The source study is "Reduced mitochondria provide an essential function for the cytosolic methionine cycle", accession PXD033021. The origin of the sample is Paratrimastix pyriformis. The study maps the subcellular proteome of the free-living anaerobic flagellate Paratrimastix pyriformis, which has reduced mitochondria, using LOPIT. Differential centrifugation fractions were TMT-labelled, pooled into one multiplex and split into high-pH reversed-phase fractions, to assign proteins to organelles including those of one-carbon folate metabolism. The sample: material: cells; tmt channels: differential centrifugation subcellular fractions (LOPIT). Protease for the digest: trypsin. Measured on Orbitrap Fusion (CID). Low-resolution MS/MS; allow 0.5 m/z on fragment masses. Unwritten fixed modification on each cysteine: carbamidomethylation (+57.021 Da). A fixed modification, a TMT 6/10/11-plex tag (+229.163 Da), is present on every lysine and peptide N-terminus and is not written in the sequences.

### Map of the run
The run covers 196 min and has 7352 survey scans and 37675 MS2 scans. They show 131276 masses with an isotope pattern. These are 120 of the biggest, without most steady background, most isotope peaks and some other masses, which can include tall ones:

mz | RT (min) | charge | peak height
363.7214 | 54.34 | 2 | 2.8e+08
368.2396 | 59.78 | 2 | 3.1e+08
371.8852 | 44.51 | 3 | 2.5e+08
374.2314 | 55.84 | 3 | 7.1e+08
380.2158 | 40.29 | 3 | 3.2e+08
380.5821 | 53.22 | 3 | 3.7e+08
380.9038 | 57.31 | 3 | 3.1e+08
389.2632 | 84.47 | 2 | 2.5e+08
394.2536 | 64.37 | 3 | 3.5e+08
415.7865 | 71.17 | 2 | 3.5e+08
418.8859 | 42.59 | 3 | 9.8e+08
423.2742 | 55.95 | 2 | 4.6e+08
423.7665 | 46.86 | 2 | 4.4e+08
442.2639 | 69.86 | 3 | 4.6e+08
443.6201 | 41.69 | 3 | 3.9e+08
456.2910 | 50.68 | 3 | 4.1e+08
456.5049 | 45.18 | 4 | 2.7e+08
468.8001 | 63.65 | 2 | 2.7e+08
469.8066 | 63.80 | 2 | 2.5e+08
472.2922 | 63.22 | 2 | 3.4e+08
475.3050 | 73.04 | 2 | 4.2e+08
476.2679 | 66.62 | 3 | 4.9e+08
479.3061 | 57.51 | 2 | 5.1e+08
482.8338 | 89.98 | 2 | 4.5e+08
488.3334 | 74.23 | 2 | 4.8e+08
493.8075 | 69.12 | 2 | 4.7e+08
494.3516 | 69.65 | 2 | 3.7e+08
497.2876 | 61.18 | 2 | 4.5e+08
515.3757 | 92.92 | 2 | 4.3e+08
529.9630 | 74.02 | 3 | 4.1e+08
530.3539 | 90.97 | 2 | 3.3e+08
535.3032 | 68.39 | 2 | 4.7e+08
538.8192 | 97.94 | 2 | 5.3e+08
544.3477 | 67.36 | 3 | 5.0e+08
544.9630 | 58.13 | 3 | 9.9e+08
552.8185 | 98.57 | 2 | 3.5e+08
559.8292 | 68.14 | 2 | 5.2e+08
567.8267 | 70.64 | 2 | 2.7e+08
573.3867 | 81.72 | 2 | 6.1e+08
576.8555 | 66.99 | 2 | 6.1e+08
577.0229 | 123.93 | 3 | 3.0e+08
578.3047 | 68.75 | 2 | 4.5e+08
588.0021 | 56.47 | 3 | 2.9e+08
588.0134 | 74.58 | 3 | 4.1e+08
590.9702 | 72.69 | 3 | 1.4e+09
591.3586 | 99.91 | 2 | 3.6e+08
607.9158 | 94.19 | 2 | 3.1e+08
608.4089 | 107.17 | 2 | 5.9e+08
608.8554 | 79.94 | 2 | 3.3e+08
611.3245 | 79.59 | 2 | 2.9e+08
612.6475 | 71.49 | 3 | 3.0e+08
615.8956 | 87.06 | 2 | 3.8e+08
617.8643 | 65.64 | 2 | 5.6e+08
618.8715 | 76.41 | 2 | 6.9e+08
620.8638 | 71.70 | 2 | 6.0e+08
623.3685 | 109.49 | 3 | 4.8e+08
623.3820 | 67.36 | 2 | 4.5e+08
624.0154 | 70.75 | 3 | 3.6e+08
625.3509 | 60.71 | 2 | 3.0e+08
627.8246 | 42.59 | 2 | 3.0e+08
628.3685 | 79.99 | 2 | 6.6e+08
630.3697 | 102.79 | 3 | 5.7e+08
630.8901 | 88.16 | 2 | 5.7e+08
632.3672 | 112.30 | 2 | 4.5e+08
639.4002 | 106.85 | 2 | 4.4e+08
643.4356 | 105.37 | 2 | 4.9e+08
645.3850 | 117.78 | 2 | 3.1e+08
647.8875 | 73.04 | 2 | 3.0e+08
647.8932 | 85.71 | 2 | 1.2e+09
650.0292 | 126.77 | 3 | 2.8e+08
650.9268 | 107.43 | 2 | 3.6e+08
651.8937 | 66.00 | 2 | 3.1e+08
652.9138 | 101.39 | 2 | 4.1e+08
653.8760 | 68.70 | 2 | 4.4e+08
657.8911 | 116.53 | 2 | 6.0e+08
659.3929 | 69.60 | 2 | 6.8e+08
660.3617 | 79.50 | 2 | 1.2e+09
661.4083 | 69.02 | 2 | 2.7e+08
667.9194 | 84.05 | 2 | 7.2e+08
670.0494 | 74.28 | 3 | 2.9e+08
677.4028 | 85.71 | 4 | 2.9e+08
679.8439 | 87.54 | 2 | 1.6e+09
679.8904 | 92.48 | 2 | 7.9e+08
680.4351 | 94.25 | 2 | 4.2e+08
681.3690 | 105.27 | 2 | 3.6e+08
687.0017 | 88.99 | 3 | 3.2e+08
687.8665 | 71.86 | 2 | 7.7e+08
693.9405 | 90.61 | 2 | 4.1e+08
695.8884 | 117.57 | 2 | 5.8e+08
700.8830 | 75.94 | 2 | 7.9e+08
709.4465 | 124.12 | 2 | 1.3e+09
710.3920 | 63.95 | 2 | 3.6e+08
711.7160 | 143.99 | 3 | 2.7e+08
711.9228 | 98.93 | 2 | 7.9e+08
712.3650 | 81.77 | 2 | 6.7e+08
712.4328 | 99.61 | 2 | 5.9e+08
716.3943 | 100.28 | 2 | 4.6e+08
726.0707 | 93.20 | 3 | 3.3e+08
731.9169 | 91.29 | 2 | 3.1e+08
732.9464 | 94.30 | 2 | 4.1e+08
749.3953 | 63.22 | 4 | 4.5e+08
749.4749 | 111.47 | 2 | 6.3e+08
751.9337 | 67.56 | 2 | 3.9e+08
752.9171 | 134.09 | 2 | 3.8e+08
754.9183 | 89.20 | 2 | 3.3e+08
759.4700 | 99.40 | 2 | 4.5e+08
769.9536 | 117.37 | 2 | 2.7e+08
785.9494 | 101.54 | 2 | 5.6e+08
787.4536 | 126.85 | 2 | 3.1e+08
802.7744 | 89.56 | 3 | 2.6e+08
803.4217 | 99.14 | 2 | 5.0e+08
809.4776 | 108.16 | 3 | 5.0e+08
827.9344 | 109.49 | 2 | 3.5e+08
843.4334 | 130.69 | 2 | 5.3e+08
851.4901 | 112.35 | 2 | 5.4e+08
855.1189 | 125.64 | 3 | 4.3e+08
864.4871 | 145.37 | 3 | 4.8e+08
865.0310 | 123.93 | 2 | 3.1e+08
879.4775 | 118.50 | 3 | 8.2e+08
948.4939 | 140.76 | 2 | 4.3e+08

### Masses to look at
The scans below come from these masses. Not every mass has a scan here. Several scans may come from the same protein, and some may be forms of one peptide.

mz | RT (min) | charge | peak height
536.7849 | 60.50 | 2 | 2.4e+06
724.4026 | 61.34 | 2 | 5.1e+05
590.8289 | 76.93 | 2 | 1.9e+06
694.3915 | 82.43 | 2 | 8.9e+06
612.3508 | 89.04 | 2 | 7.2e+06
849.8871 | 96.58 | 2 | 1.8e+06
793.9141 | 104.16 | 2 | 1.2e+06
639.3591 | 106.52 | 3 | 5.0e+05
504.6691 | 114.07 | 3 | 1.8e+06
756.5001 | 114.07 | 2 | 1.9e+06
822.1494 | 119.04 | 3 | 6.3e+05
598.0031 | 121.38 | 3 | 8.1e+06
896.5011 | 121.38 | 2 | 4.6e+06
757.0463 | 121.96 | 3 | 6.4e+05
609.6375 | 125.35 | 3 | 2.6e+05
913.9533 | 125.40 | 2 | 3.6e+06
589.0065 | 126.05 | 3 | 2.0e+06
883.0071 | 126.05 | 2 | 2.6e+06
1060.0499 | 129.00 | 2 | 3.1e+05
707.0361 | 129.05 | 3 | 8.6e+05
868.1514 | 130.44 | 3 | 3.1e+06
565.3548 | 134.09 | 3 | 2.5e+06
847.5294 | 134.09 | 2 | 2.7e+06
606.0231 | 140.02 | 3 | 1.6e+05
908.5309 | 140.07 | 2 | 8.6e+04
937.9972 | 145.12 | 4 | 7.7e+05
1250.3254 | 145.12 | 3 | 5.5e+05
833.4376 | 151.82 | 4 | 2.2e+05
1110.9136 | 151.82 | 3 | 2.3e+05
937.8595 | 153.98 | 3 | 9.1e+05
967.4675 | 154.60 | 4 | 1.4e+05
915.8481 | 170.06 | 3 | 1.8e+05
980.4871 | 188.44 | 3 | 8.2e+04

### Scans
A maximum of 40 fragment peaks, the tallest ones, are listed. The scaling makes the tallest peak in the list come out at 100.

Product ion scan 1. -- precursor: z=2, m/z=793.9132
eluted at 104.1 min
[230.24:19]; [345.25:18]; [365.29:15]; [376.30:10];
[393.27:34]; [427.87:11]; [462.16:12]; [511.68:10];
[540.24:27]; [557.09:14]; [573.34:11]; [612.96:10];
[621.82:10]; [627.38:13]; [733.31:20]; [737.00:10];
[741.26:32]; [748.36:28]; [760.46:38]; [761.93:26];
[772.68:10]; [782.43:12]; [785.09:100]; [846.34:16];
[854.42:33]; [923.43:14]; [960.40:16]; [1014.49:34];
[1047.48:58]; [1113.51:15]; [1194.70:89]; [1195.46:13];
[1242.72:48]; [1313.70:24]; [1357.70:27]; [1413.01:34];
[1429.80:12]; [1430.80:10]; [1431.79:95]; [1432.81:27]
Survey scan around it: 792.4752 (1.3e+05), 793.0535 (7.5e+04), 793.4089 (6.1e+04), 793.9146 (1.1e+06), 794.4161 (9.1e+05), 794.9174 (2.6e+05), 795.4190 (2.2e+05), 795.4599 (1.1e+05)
Proposed peptide: YFSNLCVEAVR (confidence 0.99)
Labelled peaks: 345.25 is y_3; 365.29 is a_1; 393.27 is b_1; 540.24 is b_2; 573.34 is y_5; 627.38 is b_3; 733.31 is y_6; 741.26 is b_4; 785.09 is precursor-H2O 2+; 846.34 is y_7; 854.42 is b_5; 960.40 is y_8; 1014.49 is b_6; 1047.48 is y_9; 1113.51 is b_7; 1194.70 is y_10; 1242.72 is b_8; 1313.70 is b_9

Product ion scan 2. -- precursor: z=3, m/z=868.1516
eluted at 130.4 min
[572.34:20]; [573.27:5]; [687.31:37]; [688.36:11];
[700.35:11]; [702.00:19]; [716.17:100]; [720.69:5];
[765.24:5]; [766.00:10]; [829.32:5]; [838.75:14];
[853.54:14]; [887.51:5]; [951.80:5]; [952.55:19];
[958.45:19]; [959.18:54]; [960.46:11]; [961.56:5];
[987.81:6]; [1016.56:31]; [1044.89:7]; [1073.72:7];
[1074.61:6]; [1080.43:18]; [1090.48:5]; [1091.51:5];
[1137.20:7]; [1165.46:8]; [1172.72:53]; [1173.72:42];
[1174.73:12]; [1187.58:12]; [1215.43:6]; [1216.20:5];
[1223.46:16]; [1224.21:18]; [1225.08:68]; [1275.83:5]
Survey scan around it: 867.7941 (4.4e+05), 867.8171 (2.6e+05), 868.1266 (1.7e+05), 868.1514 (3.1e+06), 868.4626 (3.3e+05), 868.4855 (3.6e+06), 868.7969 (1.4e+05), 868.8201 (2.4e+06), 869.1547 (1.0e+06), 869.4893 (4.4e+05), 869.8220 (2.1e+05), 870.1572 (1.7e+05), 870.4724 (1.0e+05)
Proposed peptide: GGIDDLCLKPFVEANAIGVR (confidence 0.99)
Labelled peaks: 572.34 is b_4; 573.27 is b_4 M+1; 687.31 is b_5; 688.36 is b_5 M+1; 700.35 is y_7; 716.17 is b_9 2+ or y_17 3+; 887.51 is b_12 2+; 958.45 is y_15 2+; 960.46 is b_7; 961.56 is b_7 M+1; 987.81 is b_14 2+; 1016.56 is y_16 2+; 1044.89 is b_15 2+; 1080.43 is b_16 2+; 1165.46 is b_18 2+; 1172.72 is y_11; 1173.72 is y_11 M+1

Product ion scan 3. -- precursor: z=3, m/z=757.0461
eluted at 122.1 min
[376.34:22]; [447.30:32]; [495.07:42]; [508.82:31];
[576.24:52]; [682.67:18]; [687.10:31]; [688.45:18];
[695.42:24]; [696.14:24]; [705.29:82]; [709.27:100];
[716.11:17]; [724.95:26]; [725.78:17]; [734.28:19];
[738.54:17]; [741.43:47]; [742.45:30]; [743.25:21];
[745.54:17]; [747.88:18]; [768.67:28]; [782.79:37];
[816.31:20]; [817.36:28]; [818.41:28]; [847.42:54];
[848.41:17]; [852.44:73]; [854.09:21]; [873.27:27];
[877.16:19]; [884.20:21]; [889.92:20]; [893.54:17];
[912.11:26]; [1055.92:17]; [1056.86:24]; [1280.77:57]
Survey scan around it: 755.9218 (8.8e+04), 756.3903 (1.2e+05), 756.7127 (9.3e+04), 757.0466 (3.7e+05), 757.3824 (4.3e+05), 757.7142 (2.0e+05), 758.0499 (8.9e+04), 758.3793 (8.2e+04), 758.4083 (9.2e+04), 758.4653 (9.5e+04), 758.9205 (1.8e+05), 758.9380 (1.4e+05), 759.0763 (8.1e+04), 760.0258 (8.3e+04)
Proposed peptide: DTEIQGFMEHFEEAK (confidence 0.99)
Labelled peaks: 376.34 is y_1; 447.30 is y_2; 576.24 is y_3 or b_8 2+; 688.45 is b_4; 705.29 is y_4; 709.27 is b_10 2+; 782.79 is b_11 2+; 816.31 is b_5; 847.42 is b_12 2+; 852.44 is y_5; 873.27 is b_6; 912.11 is b_13 2+; 1280.77 is b_9

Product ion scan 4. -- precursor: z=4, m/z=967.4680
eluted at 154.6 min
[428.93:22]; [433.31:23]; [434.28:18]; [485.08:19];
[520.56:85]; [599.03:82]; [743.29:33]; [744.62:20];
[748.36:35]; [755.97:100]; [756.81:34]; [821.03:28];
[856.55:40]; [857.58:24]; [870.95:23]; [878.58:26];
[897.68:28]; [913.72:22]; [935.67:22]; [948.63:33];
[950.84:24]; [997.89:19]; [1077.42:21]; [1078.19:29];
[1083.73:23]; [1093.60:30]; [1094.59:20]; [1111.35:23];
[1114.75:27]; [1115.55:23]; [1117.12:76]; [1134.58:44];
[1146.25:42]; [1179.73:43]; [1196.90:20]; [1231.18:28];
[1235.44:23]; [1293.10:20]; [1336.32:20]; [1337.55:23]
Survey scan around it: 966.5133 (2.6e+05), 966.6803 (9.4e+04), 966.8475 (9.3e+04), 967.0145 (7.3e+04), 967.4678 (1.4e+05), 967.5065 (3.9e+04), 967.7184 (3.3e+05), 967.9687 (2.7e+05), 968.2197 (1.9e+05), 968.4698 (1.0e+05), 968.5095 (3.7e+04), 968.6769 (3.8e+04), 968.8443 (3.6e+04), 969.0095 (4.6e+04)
Proposed peptide: ATGGQVLLNLSNLEGEETFDAACLGEAEEVSEER (confidence 0.90)
Labelled peaks: 433.31 is y_3; 520.56 is y_4; 743.29 is b_6; 748.36 is y_6; 856.55 is b_7; 857.58 is b_7 M+1; 913.72 is b_16 2+; 948.63 is y_8; 1077.42 is y_9; 1083.73 is b_9; 1114.75 is y_20 2+; 1134.58 is y_10; 1196.90 is b_10; 1235.44 is y_22 2+; 1336.32 is y_24 2+

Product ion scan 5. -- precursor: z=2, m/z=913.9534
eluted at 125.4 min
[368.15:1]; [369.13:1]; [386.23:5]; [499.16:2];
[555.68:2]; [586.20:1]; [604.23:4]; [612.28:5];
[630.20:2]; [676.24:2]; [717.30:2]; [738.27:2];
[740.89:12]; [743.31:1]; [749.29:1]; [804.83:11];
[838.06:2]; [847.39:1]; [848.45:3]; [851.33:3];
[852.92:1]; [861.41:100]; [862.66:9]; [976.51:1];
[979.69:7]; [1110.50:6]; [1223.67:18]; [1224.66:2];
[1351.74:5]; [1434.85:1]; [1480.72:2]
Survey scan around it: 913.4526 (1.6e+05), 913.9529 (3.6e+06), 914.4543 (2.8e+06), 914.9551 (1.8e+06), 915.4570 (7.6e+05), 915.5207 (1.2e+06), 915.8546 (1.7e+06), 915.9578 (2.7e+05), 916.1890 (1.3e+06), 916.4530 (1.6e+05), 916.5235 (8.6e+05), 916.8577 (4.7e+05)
Proposed peptide: YCGQLQMIQEQIS (confidence 0.99)
Labelled peaks: 604.23 is y_5; 848.45 is y_7; 851.33 is b_5; 979.69 is b_6; 1110.50 is b_7; 1223.67 is b_8; 1224.66 is b_8 M+1; 1351.74 is b_9; 1480.72 is b_10

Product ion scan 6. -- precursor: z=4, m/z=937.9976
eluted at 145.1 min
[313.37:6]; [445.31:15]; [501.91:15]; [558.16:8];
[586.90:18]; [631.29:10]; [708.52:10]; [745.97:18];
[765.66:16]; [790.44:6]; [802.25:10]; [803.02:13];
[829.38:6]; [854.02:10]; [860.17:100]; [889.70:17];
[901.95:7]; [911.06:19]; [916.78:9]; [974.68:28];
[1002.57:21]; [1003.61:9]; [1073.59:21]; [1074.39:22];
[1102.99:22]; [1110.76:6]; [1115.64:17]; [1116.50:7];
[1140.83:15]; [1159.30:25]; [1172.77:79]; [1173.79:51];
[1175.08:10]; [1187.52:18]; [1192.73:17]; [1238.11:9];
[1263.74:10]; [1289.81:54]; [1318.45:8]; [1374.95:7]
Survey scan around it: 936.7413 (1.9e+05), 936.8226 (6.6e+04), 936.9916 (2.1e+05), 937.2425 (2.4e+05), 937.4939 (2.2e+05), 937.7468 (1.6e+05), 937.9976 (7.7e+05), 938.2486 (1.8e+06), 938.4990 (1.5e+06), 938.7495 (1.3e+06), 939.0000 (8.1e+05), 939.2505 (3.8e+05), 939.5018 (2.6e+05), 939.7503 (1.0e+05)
Proposed peptide: QTGCNVILCTGGIDDLCLKPFVEANAIGVR (confidence 0.90)
Labelled peaks: 313.37 is y_3-H2O; 445.31 is b_6 2+; 501.91 is b_7 2+; 586.90 is y_11 2+; 745.97 is b_12 2+; 765.66 is y_12 2+; 790.44 is b_5; 829.38 is y_8; 860.17 is b_14 2+; 889.70 is b_6; 901.95 is y_14 2+; 916.78 is y_23 3+; 1002.57 is b_7; 1003.61 is b_7 M+1; 1073.59 is y_17 2+; 1110.76 is b_18 2+; 1115.64 is b_8; 1116.50 is b_8 M+1; 1172.77 is y_11; 1173.79 is y_11 M+1; 1187.52 is y_20 2+; 1238.11 is y_21 2+

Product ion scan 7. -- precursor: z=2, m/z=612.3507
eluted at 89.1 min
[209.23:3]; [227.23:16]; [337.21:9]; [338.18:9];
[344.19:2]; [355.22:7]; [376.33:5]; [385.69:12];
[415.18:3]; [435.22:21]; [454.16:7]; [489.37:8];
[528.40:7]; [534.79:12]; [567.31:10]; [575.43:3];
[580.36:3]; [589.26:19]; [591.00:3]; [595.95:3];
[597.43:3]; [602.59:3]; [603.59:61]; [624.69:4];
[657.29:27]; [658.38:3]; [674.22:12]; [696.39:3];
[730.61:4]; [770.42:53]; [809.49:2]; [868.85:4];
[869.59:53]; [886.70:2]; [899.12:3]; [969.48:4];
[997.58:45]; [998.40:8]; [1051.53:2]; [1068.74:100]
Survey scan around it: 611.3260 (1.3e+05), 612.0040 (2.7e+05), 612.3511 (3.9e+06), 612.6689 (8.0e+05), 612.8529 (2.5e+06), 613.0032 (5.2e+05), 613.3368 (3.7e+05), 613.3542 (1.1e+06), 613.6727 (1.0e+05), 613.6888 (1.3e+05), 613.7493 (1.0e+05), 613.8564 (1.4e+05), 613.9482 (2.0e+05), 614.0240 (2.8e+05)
Proposed peptide: NALELVQAH (confidence 0.99)
Labelled peaks: 209.23 is y_2-H2O; 227.23 is y_2; 337.21 is y_3-H2O; 338.18 is y_3-NH3; 344.19 is b_1; 355.22 is y_3; 415.18 is b_2; 454.16 is y_4; 528.40 is b_3; 567.31 is y_5; 603.59 is precursor-H2O 2+; 657.29 is b_4; 658.38 is b_4 M+1; 696.39 is y_6; 770.42 is b_5; 809.49 is y_7; 869.59 is b_6; 997.58 is b_7; 998.40 is b_7 M+1; 1051.53 is b_8-NH3; 1068.74 is b_8

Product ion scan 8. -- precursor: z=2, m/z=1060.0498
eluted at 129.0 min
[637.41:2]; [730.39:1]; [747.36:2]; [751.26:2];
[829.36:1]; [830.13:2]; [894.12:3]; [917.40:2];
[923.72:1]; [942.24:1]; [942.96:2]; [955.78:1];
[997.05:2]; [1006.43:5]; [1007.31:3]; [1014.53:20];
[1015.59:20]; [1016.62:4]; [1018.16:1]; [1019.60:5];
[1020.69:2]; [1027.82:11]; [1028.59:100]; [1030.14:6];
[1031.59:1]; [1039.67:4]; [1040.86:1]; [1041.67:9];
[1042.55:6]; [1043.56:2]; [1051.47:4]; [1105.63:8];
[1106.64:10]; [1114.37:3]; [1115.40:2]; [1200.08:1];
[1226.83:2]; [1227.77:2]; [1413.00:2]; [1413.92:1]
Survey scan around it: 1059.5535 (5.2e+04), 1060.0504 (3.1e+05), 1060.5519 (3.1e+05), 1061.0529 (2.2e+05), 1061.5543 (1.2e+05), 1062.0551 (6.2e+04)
Proposed peptide: SM[Oxidation]NESVLVPGICLPMAR (confidence 0.90)
Labelled peaks: 1006.43 is b_7; 1007.31 is b_7 M+1; 1014.53 is y_9; 1105.63 is b_8; 1226.83 is y_11

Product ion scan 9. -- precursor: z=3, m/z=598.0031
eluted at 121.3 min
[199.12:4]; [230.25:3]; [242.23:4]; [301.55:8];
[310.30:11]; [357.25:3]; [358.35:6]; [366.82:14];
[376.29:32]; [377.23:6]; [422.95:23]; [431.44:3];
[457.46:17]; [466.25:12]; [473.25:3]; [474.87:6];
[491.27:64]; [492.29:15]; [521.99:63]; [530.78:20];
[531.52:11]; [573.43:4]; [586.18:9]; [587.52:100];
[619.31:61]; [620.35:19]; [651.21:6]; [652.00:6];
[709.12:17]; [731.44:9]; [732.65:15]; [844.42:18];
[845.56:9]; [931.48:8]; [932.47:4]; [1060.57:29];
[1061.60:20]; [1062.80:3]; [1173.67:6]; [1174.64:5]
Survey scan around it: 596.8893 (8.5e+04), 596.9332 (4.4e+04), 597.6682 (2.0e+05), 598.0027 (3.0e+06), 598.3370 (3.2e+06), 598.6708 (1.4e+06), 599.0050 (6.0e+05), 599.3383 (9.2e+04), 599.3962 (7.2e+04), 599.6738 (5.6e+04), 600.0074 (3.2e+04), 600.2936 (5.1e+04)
Proposed peptide: VLCELSELQDK (confidence 0.99)
Labelled peaks: 310.30 is y_3 2+; 358.35 is y_1-H2O; 366.82 is y_4 2+; 376.29 is y_1; 377.23 is y_1 M+1; 422.95 is b_5 2+; 431.44 is y_5 2+; 457.46 is b_6-H2O 2+; 473.25 is y_2-H2O; 474.87 is y_6 2+; 491.27 is y_2; 492.29 is y_2 M+1; 521.99 is b_7-H2O 2+; 530.78 is b_7 2+; 531.52 is y_7 2+; 587.52 is b_8 2+; 619.31 is y_3; 620.35 is y_3 M+1; 651.21 is b_9 2+; 709.12 is b_10 2+; 731.44 is b_4; 732.65 is y_10 2+; 844.42 is b_5 or y_5-NH3; 931.48 is b_6; 932.47 is b_6 M+1; 1060.57 is b_7; 1173.67 is b_8; 1174.64 is b_8 M+1

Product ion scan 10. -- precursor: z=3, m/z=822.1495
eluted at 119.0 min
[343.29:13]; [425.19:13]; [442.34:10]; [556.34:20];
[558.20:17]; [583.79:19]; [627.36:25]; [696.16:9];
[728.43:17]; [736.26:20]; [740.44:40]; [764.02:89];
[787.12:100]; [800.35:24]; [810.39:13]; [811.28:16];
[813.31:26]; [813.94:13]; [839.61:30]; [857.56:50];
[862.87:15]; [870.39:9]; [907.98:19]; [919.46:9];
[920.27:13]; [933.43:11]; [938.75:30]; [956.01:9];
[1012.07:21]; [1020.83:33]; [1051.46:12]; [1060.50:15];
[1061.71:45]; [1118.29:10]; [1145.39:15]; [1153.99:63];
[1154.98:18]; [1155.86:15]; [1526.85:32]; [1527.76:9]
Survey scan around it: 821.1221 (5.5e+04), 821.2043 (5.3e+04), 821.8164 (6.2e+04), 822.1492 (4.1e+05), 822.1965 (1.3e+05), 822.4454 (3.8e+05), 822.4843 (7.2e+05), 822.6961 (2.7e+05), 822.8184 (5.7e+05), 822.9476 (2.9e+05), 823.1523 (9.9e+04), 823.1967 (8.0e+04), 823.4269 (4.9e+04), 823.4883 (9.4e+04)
Proposed peptide: LVNAIVVPTKQFAAESYR (confidence 0.99)
Labelled peaks: 343.29 is b_1; 425.19 is y_3; 442.34 is b_2; 556.34 is b_3; 627.36 is b_4; 740.44 is b_5; 764.02 is y_11 2+; 813.31 is y_12 2+; 839.61 is b_6; 862.87 is y_13 2+; 919.46 is y_14 2+; 938.75 is b_7; 956.01 is b_14 2+; 1020.83 is b_15 2+; 1061.71 is y_17 2+; 1526.85 is y_11; 1527.76 is y_11 M+1

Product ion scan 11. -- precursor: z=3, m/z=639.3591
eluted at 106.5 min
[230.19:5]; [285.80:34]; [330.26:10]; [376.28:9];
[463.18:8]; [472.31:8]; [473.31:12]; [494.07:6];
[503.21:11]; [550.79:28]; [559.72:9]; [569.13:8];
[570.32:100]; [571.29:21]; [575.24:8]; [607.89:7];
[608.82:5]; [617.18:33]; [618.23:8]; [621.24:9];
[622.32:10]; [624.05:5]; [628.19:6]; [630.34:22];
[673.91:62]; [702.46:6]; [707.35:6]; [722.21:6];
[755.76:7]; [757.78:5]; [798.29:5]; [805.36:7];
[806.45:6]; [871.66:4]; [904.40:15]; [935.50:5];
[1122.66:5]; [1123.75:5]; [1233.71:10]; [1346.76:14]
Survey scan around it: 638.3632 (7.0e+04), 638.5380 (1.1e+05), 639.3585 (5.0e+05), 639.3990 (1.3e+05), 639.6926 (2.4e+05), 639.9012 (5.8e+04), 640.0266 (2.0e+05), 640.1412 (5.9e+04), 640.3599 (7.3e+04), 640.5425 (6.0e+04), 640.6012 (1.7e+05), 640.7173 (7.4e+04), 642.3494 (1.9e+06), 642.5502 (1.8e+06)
Proposed peptide: MSNNEVTLDIPPK (confidence 0.98)
Labelled peaks: 285.80 is y_3 2+; 376.28 is y_1; 473.31 is y_2; 503.21 is b_7 2+; 550.79 is b_8-H2O 2+; 559.72 is b_8 2+; 570.32 is y_3; 571.29 is y_3 M+1; 617.18 is b_9 2+; 621.24 is y_9 2+; 673.91 is b_10 2+; 805.36 is b_5; 904.40 is b_6; 1233.71 is b_9; 1346.76 is b_10

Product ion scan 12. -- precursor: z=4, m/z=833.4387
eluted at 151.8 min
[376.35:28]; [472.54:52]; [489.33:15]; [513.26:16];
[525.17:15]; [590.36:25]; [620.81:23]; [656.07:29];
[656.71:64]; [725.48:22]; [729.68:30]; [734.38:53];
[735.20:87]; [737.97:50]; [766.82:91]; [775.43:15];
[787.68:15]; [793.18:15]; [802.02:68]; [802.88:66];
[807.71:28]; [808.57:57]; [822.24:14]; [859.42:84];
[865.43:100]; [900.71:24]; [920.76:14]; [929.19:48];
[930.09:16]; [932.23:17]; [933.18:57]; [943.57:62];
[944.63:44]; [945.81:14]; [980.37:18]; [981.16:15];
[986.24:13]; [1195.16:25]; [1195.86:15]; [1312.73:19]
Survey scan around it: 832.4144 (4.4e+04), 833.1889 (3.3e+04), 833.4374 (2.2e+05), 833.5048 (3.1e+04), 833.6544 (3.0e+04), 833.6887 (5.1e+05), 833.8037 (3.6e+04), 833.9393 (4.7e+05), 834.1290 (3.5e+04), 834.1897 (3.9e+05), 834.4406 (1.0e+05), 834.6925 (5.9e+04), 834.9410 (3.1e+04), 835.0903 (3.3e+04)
Proposed peptide: AVLTCTSDYAYGAGGFPAWGIPANATLK (confidence 0.90)
Labelled peaks: 376.35 is y_1; 472.54 is y_7 2+; 489.33 is y_2; 513.26 is b_3; 590.36 is y_3; 620.81 is b_9 2+; 734.38 is y_12 2+; 775.43 is y_5; 865.43 is y_15 2+; 900.71 is y_16 2+; 929.19 is y_17 2+; 943.57 is y_7; 944.63 is y_7 M+1

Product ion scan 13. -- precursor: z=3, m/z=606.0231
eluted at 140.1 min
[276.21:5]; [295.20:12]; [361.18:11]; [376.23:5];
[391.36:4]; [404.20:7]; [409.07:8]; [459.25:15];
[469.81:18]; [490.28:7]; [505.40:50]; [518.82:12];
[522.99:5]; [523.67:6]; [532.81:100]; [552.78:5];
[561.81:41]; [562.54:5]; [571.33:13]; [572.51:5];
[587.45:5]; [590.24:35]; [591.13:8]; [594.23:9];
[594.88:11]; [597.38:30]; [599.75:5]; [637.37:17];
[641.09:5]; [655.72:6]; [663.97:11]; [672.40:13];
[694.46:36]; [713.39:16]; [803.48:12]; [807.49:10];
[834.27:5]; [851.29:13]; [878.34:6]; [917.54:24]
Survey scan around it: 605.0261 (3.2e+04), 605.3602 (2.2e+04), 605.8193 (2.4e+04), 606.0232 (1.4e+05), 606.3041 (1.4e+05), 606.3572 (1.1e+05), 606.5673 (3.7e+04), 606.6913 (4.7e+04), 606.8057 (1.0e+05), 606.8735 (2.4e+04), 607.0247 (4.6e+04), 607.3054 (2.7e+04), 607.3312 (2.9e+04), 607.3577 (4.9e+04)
Proposed peptide: AGAVPTVLAIGFVDTR (confidence 0.90)
Labelled peaks: 276.21 is y_2; 391.36 is y_3; 469.81 is b_8 2+; 490.28 is y_4; 505.40 is b_9 2+; 561.81 is b_10 2+; 587.45 is y_11-H2O 2+; 590.24 is b_11 2+; 597.38 is a_5; 637.37 is y_5; 663.97 is b_12 2+; 694.46 is y_6 or y_13 2+; 713.39 is b_13 2+; 807.49 is y_7; 878.34 is y_8

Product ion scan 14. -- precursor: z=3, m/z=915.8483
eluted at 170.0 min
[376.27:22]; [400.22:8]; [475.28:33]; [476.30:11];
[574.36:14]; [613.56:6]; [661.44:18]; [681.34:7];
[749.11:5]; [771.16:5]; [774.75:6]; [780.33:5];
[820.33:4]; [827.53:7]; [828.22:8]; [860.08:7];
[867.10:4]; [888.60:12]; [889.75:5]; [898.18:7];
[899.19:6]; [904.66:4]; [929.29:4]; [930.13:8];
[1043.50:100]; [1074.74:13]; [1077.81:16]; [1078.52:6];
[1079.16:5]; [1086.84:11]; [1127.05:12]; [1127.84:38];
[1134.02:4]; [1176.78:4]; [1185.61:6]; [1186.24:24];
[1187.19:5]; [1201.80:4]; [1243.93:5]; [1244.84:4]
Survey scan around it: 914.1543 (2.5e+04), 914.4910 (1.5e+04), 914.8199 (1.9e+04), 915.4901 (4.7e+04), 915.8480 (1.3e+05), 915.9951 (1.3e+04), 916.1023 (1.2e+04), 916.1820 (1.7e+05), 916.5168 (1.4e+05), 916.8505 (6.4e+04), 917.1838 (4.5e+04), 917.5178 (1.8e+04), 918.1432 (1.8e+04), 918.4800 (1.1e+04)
Proposed peptide: GLPALMQSSEVESLWNLSVVK (confidence 0.99)
Labelled peaks: 376.27 is y_1; 400.22 is b_2; 475.28 is y_2; 476.30 is y_2 M+1; 574.36 is y_3; 613.56 is b_10-H2O 2+; 661.44 is y_4; 681.34 is b_5; 827.53 is b_14-H2O 2+; 860.08 is y_13 2+; 888.60 is y_6; 889.75 is y_6 M+1; 1043.50 is b_17 2+; 1074.74 is y_7; 1077.81 is b_18-H2O 2+; 1086.84 is b_18 2+; 1127.05 is b_19-H2O 2+; 1176.78 is b_20-H2O 2+; 1185.61 is b_20 2+

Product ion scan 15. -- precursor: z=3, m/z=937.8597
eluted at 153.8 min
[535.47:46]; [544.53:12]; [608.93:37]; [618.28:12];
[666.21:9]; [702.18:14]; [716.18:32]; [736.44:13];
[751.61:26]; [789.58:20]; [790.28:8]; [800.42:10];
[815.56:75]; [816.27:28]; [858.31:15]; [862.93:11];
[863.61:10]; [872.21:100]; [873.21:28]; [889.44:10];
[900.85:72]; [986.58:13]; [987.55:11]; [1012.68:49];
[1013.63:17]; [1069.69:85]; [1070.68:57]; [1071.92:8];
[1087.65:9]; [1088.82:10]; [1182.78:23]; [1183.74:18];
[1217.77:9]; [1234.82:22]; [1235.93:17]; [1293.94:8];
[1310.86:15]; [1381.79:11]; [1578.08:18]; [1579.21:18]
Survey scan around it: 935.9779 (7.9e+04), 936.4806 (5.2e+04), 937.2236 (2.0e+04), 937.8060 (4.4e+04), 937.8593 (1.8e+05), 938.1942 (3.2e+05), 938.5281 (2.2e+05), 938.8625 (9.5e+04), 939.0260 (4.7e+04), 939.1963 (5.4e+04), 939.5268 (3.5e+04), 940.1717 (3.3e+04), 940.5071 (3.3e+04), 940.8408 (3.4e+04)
Proposed peptide: YITEHLTFPVAQLGPDTLLNIAR (confidence 0.99)
Labelled peaks: 535.47 is y_10 2+; 544.53 is b_7 2+; 618.28 is b_8 2+; 716.18 is b_10 2+; 736.44 is b_4; 751.61 is b_11 2+; 789.58 is y_15 2+; 800.42 is y_7; 815.56 is b_12 2+; 862.93 is y_16 2+ or b_13-H2O 2+; 872.21 is b_13 2+; 900.85 is b_14 2+; 986.58 is b_6; 1012.68 is y_9; 1013.63 is y_9 M+1; 1069.69 is y_10; 1070.68 is y_10 M+1; 1087.65 is b_7; 1182.78 is y_11; 1183.74 is y_11 M+1; 1234.82 is b_8; 1235.93 is b_8 M+1; 1310.86 is y_12; 1381.79 is y_13; 1578.08 is y_15; 1579.21 is y_15 M+1

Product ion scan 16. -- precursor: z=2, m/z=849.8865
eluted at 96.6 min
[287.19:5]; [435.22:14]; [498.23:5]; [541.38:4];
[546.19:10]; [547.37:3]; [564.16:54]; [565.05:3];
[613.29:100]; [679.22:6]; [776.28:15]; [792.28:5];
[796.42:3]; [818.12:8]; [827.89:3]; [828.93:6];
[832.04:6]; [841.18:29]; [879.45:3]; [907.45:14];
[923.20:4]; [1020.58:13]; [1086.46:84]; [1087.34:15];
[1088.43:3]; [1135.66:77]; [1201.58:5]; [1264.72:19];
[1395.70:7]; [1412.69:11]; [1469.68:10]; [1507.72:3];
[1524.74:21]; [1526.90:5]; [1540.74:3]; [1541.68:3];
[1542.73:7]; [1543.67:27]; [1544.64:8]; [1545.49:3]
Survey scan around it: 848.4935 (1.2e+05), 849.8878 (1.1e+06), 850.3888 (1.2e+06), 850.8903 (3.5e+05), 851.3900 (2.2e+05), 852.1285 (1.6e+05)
Proposed peptide: GPNDYMLDEMER (confidence 0.99)
Labelled peaks: 435.22 is y_3; 498.23 is b_3; 546.19 is y_4-H2O; 564.16 is y_4; 565.05 is y_4 M+1; 613.29 is b_4; 679.22 is y_5; 776.28 is b_5; 792.28 is y_6; 841.18 is precursor-H2O 2+; 879.45 is a_6; 907.45 is b_6; 1020.58 is b_7; 1086.46 is y_8; 1087.34 is y_8 M+1; 1135.66 is b_8; 1201.58 is y_9; 1264.72 is b_9; 1395.70 is b_10; 1412.69 is y_11; 1507.72 is b_11-NH3; 1524.74 is b_11

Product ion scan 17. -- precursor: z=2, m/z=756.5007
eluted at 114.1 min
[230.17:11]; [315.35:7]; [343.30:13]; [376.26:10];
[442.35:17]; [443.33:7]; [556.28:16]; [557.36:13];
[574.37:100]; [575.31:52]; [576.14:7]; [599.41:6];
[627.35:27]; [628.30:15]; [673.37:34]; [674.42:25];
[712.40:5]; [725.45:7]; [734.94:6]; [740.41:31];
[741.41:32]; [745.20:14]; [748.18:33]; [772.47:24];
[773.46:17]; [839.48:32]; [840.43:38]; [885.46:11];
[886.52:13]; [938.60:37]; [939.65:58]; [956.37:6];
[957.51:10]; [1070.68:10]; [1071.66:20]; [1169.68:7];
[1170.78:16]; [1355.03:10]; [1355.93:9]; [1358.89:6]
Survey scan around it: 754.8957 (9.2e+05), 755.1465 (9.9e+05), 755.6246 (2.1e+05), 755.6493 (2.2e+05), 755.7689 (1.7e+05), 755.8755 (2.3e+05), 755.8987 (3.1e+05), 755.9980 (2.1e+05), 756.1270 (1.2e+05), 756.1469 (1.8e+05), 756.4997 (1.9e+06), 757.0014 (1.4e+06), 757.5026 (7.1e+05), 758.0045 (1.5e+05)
Against scan 10, this peptide measures about 952.44 Da lighter. The peaks in common include scan 10's b_1, b_2, b_3, b_4, b_5, b_6 and b_7. Moved by the same mass: scan 10's y_11 to 574.37 (y_3 here).
Proposed peptide: LVNAIVVPTK (confidence 0.99)
Labelled peaks: 315.35 is a_1; 343.30 is b_1; 376.26 is y_1; 442.35 is b_2; 556.28 is b_3; 574.37 is y_3; 599.41 is a_4; 627.35 is b_4; 673.37 is y_4; 712.40 is a_5; 740.41 is b_5; 772.47 is y_5; 839.48 is b_6; 885.46 is y_6; 938.60 is b_7; 1070.68 is y_8; 1169.68 is y_9

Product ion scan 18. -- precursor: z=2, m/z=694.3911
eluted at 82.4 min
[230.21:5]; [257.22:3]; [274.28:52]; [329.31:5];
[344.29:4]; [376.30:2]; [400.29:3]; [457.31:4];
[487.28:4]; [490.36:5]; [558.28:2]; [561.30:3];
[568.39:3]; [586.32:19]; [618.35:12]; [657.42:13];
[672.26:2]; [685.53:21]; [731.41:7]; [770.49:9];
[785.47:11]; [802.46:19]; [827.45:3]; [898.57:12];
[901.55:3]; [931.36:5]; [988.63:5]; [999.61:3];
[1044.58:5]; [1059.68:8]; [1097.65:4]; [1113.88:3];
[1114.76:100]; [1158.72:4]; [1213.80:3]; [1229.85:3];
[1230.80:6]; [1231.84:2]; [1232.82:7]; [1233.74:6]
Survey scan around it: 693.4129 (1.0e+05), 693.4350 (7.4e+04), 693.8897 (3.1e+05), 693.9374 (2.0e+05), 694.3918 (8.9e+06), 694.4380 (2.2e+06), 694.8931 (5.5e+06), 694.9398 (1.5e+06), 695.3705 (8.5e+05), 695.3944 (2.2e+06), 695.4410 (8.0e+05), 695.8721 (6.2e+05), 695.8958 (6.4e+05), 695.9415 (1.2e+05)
Proposed peptide: NLEAQITDVR (confidence 0.98)
Labelled peaks: 257.22 is y_2-NH3; 274.28 is y_2; 344.29 is b_1; 457.31 is b_2; 490.36 is y_4; 558.28 is a_3; 568.39 is b_3-H2O; 586.32 is b_3 or y_5-NH3; 657.42 is b_4; 685.53 is precursor-H2O 2+; 731.41 is y_6; 785.47 is b_5; 802.46 is y_7; 898.57 is b_6; 999.61 is b_7; 1044.58 is y_9; 1097.65 is b_8-NH3; 1114.76 is b_8; 1213.80 is b_9

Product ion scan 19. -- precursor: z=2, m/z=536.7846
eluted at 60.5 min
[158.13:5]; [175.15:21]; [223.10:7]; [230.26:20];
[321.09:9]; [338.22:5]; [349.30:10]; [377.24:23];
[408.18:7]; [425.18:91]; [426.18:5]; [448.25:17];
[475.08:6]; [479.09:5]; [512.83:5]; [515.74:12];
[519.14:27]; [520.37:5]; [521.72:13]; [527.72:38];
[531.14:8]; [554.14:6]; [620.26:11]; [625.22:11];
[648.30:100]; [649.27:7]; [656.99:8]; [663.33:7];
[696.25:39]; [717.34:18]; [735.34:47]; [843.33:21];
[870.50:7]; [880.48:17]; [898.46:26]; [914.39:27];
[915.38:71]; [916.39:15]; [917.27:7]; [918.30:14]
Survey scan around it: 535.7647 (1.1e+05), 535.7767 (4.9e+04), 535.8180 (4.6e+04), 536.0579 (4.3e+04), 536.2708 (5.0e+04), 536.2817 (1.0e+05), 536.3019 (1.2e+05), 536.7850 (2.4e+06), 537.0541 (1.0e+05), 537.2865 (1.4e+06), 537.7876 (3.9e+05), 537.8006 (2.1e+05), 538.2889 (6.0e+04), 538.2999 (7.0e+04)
Proposed peptide: FAAESYR (confidence 0.99)
Labelled peaks: 158.13 is y_1-NH3; 175.15 is y_1; 321.09 is y_2-NH3; 338.22 is y_2; 349.30 is a_1; 377.24 is b_1; 408.18 is y_3-NH3; 425.18 is y_3; 426.18 is y_3 M+1; 448.25 is b_2; 519.14 is b_3; 527.72 is precursor-H2O 2+; 554.14 is y_4; 625.22 is y_5; 648.30 is b_4; 649.27 is b_4 M+1; 696.25 is y_6; 717.34 is b_5-H2O; 735.34 is b_5; 870.50 is a_6; 880.48 is b_6-H2O; 898.46 is b_6

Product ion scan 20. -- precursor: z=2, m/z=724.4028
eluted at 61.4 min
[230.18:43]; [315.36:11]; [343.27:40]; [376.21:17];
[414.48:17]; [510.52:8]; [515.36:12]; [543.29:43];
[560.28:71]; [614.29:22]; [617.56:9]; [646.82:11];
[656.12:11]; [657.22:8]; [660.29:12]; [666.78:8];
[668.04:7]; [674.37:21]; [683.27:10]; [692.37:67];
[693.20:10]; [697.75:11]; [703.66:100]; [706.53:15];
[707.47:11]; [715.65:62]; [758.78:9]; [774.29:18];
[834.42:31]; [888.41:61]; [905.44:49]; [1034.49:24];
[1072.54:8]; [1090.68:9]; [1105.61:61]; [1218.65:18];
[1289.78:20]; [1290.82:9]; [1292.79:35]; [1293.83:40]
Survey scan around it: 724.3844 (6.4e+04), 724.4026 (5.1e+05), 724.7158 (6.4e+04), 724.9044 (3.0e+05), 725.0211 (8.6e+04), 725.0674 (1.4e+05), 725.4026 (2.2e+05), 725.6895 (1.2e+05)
Proposed peptide: IAEACNPSK (confidence 0.99)
Labelled peaks: 315.36 is a_1; 343.27 is b_1; 376.21 is y_1; 515.36 is a_3; 543.29 is b_3; 560.28 is y_3; 614.29 is b_4; 674.37 is y_4; 715.65 is precursor-H2O 2+; 774.29 is b_5; 834.42 is y_5; 888.41 is b_6; 905.44 is y_6; 1034.49 is y_7; 1072.54 is b_8; 1105.61 is y_8

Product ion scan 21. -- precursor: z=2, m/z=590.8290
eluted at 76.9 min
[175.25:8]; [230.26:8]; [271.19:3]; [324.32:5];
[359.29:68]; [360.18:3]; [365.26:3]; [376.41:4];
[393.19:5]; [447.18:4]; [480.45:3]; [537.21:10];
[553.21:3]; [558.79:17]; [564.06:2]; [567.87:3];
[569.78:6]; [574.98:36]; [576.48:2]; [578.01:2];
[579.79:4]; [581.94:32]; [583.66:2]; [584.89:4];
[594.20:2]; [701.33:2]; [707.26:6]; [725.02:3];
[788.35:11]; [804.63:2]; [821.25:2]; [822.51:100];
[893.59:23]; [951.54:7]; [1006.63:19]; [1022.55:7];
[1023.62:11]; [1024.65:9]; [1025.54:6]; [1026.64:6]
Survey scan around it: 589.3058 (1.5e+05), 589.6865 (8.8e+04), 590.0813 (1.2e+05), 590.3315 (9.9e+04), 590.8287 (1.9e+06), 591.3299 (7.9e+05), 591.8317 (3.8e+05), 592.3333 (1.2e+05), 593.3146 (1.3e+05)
Proposed peptide: YSNLDALR (confidence 0.99)
Labelled peaks: 175.25 is y_1; 271.19 is y_2-NH3; 359.29 is y_3; 360.18 is y_3 M+1; 365.26 is a_1; 393.19 is b_1; 480.45 is b_2; 576.48 is b_3-H2O; 581.94 is precursor-H2O 2+; 594.20 is b_3; 701.33 is y_6; 707.26 is b_4; 788.35 is y_7; 804.63 is b_5-H2O; 822.51 is b_5; 893.59 is b_6; 1006.63 is b_7

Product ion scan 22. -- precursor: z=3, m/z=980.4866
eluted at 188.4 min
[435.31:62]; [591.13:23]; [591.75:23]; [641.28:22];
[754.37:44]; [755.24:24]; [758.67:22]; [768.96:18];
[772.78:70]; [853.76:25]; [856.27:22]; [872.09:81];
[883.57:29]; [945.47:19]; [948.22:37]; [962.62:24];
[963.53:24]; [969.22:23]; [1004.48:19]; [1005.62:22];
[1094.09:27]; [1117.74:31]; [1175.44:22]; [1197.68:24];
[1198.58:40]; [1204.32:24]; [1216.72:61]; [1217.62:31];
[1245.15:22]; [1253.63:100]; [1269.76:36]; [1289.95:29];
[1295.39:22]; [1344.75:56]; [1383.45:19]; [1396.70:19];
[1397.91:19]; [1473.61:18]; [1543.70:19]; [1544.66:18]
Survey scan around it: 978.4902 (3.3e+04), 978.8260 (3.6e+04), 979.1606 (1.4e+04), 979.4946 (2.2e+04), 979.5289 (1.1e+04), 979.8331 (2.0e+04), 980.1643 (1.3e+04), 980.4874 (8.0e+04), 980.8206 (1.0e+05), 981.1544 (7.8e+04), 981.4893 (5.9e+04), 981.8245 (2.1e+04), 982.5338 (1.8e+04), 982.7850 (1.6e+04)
Proposed peptide: DDFFSYLVQQAQANEAEYGVFLR (confidence 0.90)
Labelled peaks: 435.31 is y_3; 754.37 is y_6 or b_4; 772.78 is b_11 2+; 872.09 is b_13 2+; 883.57 is y_7; 1004.48 is b_6; 1117.74 is b_7; 1175.44 is b_18 2+; 1197.68 is y_10; 1198.58 is b_8-H2O; 1216.72 is b_8; 1217.62 is b_8 M+1; 1344.75 is b_9; 1383.45 is b_22 2+; 1396.70 is y_12; 1543.70 is b_11; 1544.66 is b_11 M+1

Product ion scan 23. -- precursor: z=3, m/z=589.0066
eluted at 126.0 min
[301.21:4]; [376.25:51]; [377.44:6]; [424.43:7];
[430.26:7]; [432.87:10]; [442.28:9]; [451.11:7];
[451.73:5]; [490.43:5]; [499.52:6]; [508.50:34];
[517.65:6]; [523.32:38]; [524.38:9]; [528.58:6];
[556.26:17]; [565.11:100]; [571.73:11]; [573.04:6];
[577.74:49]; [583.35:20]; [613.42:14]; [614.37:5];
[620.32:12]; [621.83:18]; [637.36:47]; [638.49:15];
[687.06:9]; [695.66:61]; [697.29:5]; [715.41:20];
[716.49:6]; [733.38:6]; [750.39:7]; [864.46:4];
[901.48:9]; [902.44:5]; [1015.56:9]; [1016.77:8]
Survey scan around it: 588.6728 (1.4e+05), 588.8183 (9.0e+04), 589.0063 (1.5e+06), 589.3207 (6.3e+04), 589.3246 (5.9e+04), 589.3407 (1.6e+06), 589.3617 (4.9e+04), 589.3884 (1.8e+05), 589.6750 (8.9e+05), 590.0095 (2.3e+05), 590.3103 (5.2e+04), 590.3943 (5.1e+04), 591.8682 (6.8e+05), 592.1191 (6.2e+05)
Proposed peptide: LSPSTWNLNFK (confidence 0.99)
Labelled peaks: 376.25 is y_1; 377.44 is y_1 M+1; 430.26 is b_2; 432.87 is y_5 2+; 442.28 is b_6-H2O 2+; 508.50 is b_7 2+; 523.32 is y_2; 524.38 is y_2 M+1; 556.26 is b_8-H2O 2+ or b_8-NH3 2+; 565.11 is b_8 2+; 583.35 is precursor-H2O 3+; 614.37 is b_4; 620.32 is y_3-NH3 or y_8 2+; 621.83 is b_9 2+; 637.36 is y_3; 638.49 is y_3 M+1; 695.66 is b_10 2+; 697.29 is b_5-H2O; 715.41 is b_5; 716.49 is b_5 M+1; 733.38 is y_4-NH3; 750.39 is y_4; 864.46 is y_5; 901.48 is b_6; 902.44 is b_6 M+1; 1015.56 is b_7

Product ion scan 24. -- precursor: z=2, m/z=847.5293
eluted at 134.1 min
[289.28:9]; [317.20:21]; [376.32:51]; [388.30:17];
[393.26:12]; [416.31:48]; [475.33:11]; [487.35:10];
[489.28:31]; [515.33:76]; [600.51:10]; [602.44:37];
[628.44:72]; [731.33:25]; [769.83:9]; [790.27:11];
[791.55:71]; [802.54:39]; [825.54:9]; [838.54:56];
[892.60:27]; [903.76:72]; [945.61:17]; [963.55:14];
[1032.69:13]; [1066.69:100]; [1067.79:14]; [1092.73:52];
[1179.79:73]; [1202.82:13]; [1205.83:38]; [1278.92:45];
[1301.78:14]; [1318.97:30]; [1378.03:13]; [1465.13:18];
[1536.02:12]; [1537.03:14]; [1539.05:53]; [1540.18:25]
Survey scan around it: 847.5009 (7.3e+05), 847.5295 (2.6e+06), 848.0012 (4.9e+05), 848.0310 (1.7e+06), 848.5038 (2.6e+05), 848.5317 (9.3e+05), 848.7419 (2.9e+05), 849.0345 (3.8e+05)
Proposed peptide: SVVIYTAELLK (confidence 0.99)
Labelled peaks: 289.28 is a_1; 317.20 is b_1; 376.32 is y_1; 388.30 is a_2; 416.31 is b_2; 487.35 is a_3; 489.28 is y_2; 515.33 is b_3; 600.51 is a_4; 602.44 is y_3; 628.44 is b_4; 731.33 is y_4; 791.55 is b_5; 802.54 is y_5; 838.54 is precursor-H2O 2+; 892.60 is b_6; 903.76 is y_6; 945.61 is b_7-H2O; 963.55 is b_7; 1066.69 is y_7; 1067.79 is y_7 M+1; 1092.73 is b_8; 1179.79 is y_8; 1205.83 is b_9; 1278.92 is y_9; 1318.97 is b_10; 1378.03 is y_10

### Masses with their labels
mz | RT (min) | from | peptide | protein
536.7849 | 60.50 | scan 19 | FAAESYR | Uncharacterized protein (A0ABQ8UZS9)
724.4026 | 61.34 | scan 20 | IAEACNPSK | peptidylprolyl isomerase (A0ABQ8UNS6)
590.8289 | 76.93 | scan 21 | YSNLDALR | Intraflagellar Transport Protein 72/74 (A0ABQ8UAK9)
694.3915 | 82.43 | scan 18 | NLEAQITDVR | KRT9 of Homo sapiens (or a close relative), a contaminant
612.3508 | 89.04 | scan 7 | NALELVQAH | T-complex protein 1 subunit alpha (A0ABQ8UGI0)
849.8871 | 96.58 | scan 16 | GPNDYMLDEMER | T-complex protein 1 subunit alpha (A0ABQ8UGI0)
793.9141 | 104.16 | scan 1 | YFSNLCVEAVR | T-complex protein 1 subunit alpha (A0ABQ8UGI0)
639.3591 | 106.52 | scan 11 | MSNNEVTLDIPPK | T-complex protein 1 subunit alpha (A0ABQ8UGI0)
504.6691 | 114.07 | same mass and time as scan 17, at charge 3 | LVNAIVVPTK | Uncharacterized protein (A0ABQ8UZS9)
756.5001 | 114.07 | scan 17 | LVNAIVVPTK | Uncharacterized protein (A0ABQ8UZS9)
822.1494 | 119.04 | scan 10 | LVNAIVVPTKQFAAESYR | Uncharacterized protein (A0ABQ8UZS9)
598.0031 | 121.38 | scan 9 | VLCELSELQDK | T-complex protein 1 subunit alpha (A0ABQ8UGI0)
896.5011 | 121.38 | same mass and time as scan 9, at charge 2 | VLCELSELQDK | T-complex protein 1 subunit alpha (A0ABQ8UGI0)
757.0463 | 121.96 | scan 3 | DTEIQGFMEHFEEAK | Intraflagellar Transport Protein 72/74 (A0ABQ8UAK9)
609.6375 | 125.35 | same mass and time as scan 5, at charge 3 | YCGQLQMIQEQIS | KRT9 of Homo sapiens (or a close relative), a contaminant
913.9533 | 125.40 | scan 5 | YCGQLQMIQEQIS | KRT9 of Homo sapiens (or a close relative), a contaminant
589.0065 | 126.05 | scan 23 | LSPSTWNLNFK | T-complex protein 1 subunit alpha (A0ABQ8UGI0)
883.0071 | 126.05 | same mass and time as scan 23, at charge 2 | LSPSTWNLNFK | T-complex protein 1 subunit alpha (A0ABQ8UGI0)
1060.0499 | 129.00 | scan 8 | SM[Oxidation]NESVLVPGICLPMAR | T-complex protein 1 subunit alpha (A0ABQ8UGI0)
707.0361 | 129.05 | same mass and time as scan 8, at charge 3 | SM[Oxidation]NESVLVPGICLPMAR | T-complex protein 1 subunit alpha (A0ABQ8UGI0)
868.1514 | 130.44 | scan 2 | GGIDDLCLKPFVEANAIGVR | T-complex protein 1 subunit alpha (A0ABQ8UGI0)
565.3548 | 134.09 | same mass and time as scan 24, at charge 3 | SVVIYTAELLK | T-complex protein 1 subunit alpha (A0ABQ8UGI0)
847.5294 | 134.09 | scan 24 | SVVIYTAELLK | T-complex protein 1 subunit alpha (A0ABQ8UGI0)
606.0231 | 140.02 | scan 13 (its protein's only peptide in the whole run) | AGAVPTVLAIGFVDTR | Uncharacterized protein (A0ABQ8UJF4) (rests on one peptide)
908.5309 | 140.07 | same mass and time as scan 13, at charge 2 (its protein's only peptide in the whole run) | AGAVPTVLAIGFVDTR | Uncharacterized protein (A0ABQ8UJF4) (rests on one peptide)
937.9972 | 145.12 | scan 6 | QTGCNVILCTGGIDDLCLKPFVEANAIGVR | T-complex protein 1 subunit alpha (A0ABQ8UGI0)
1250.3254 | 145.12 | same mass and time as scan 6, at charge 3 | QTGCNVILCTGGIDDLCLKPFVEANAIGVR | T-complex protein 1 subunit alpha (A0ABQ8UGI0)
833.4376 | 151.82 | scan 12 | AVLTCTSDYAYGAGGFPAWGIPANATLK | peptidylprolyl isomerase (A0ABQ8UNS6)
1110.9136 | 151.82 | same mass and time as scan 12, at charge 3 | AVLTCTSDYAYGAGGFPAWGIPANATLK | peptidylprolyl isomerase (A0ABQ8UNS6)
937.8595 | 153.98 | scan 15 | YITEHLTFPVAQLGPDTLLNIAR | T-complex protein 1 subunit alpha (A0ABQ8UGI0)
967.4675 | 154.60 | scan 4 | ATGGQVLLNLSNLEGEETFDAACLGEAEEVSEER | T-complex protein 1 subunit alpha (A0ABQ8UGI0)
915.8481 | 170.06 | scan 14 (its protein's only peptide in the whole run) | GLPALMQSSEVESLWNLSVVK | Exocyst complex subunit 6 (A0ABQ8UF15) (rests on one peptide)
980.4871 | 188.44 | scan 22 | DDFFSYLVQQAQANEAEYGVFLR | peptidylprolyl isomerase (A0ABQ8UNS6)

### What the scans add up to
- Scans 1, 2, 4, 6, 7, 8, 9, 11, 15, 16, 23 and 24: 12 peptides of T-complex protein 1 subunit alpha (PAPYR_5916, A0ABQ8UGI0). These scans cover residues 39-49, 78-90, 459-469, 477-496, 516-538, 552-562, 591-607, 668-697, 710-743 and 767-778 of its 933 residues.
- Scans 3 and 21: 2 peptides of Intraflagellar Transport Protein 72/74 (PAPYR_8455, A0ABQ8UAK9). These scans cover residues 58-72 and 167-174 of its 278 residues.
- Scans 5 and 18: 2 peptides of Keratin, type I cytoskeletal 9 (KRT9, P35527, Homo sapiens), a common contaminant. These scans cover residues 405-427 of its 623 residues.
- Scans 10, 17 and 19: 3 peptides of Uncharacterized protein (PAPYR_78, A0ABQ8UZS9). These scans cover residues 4-21 of its 71 residues.
- Scans 12, 20 and 22: 3 peptides of peptidylprolyl isomerase (PAPYR_5019, A0ABQ8UNS6). These scans cover residues 126-134, 218-240 and 521-548 of its 557 residues.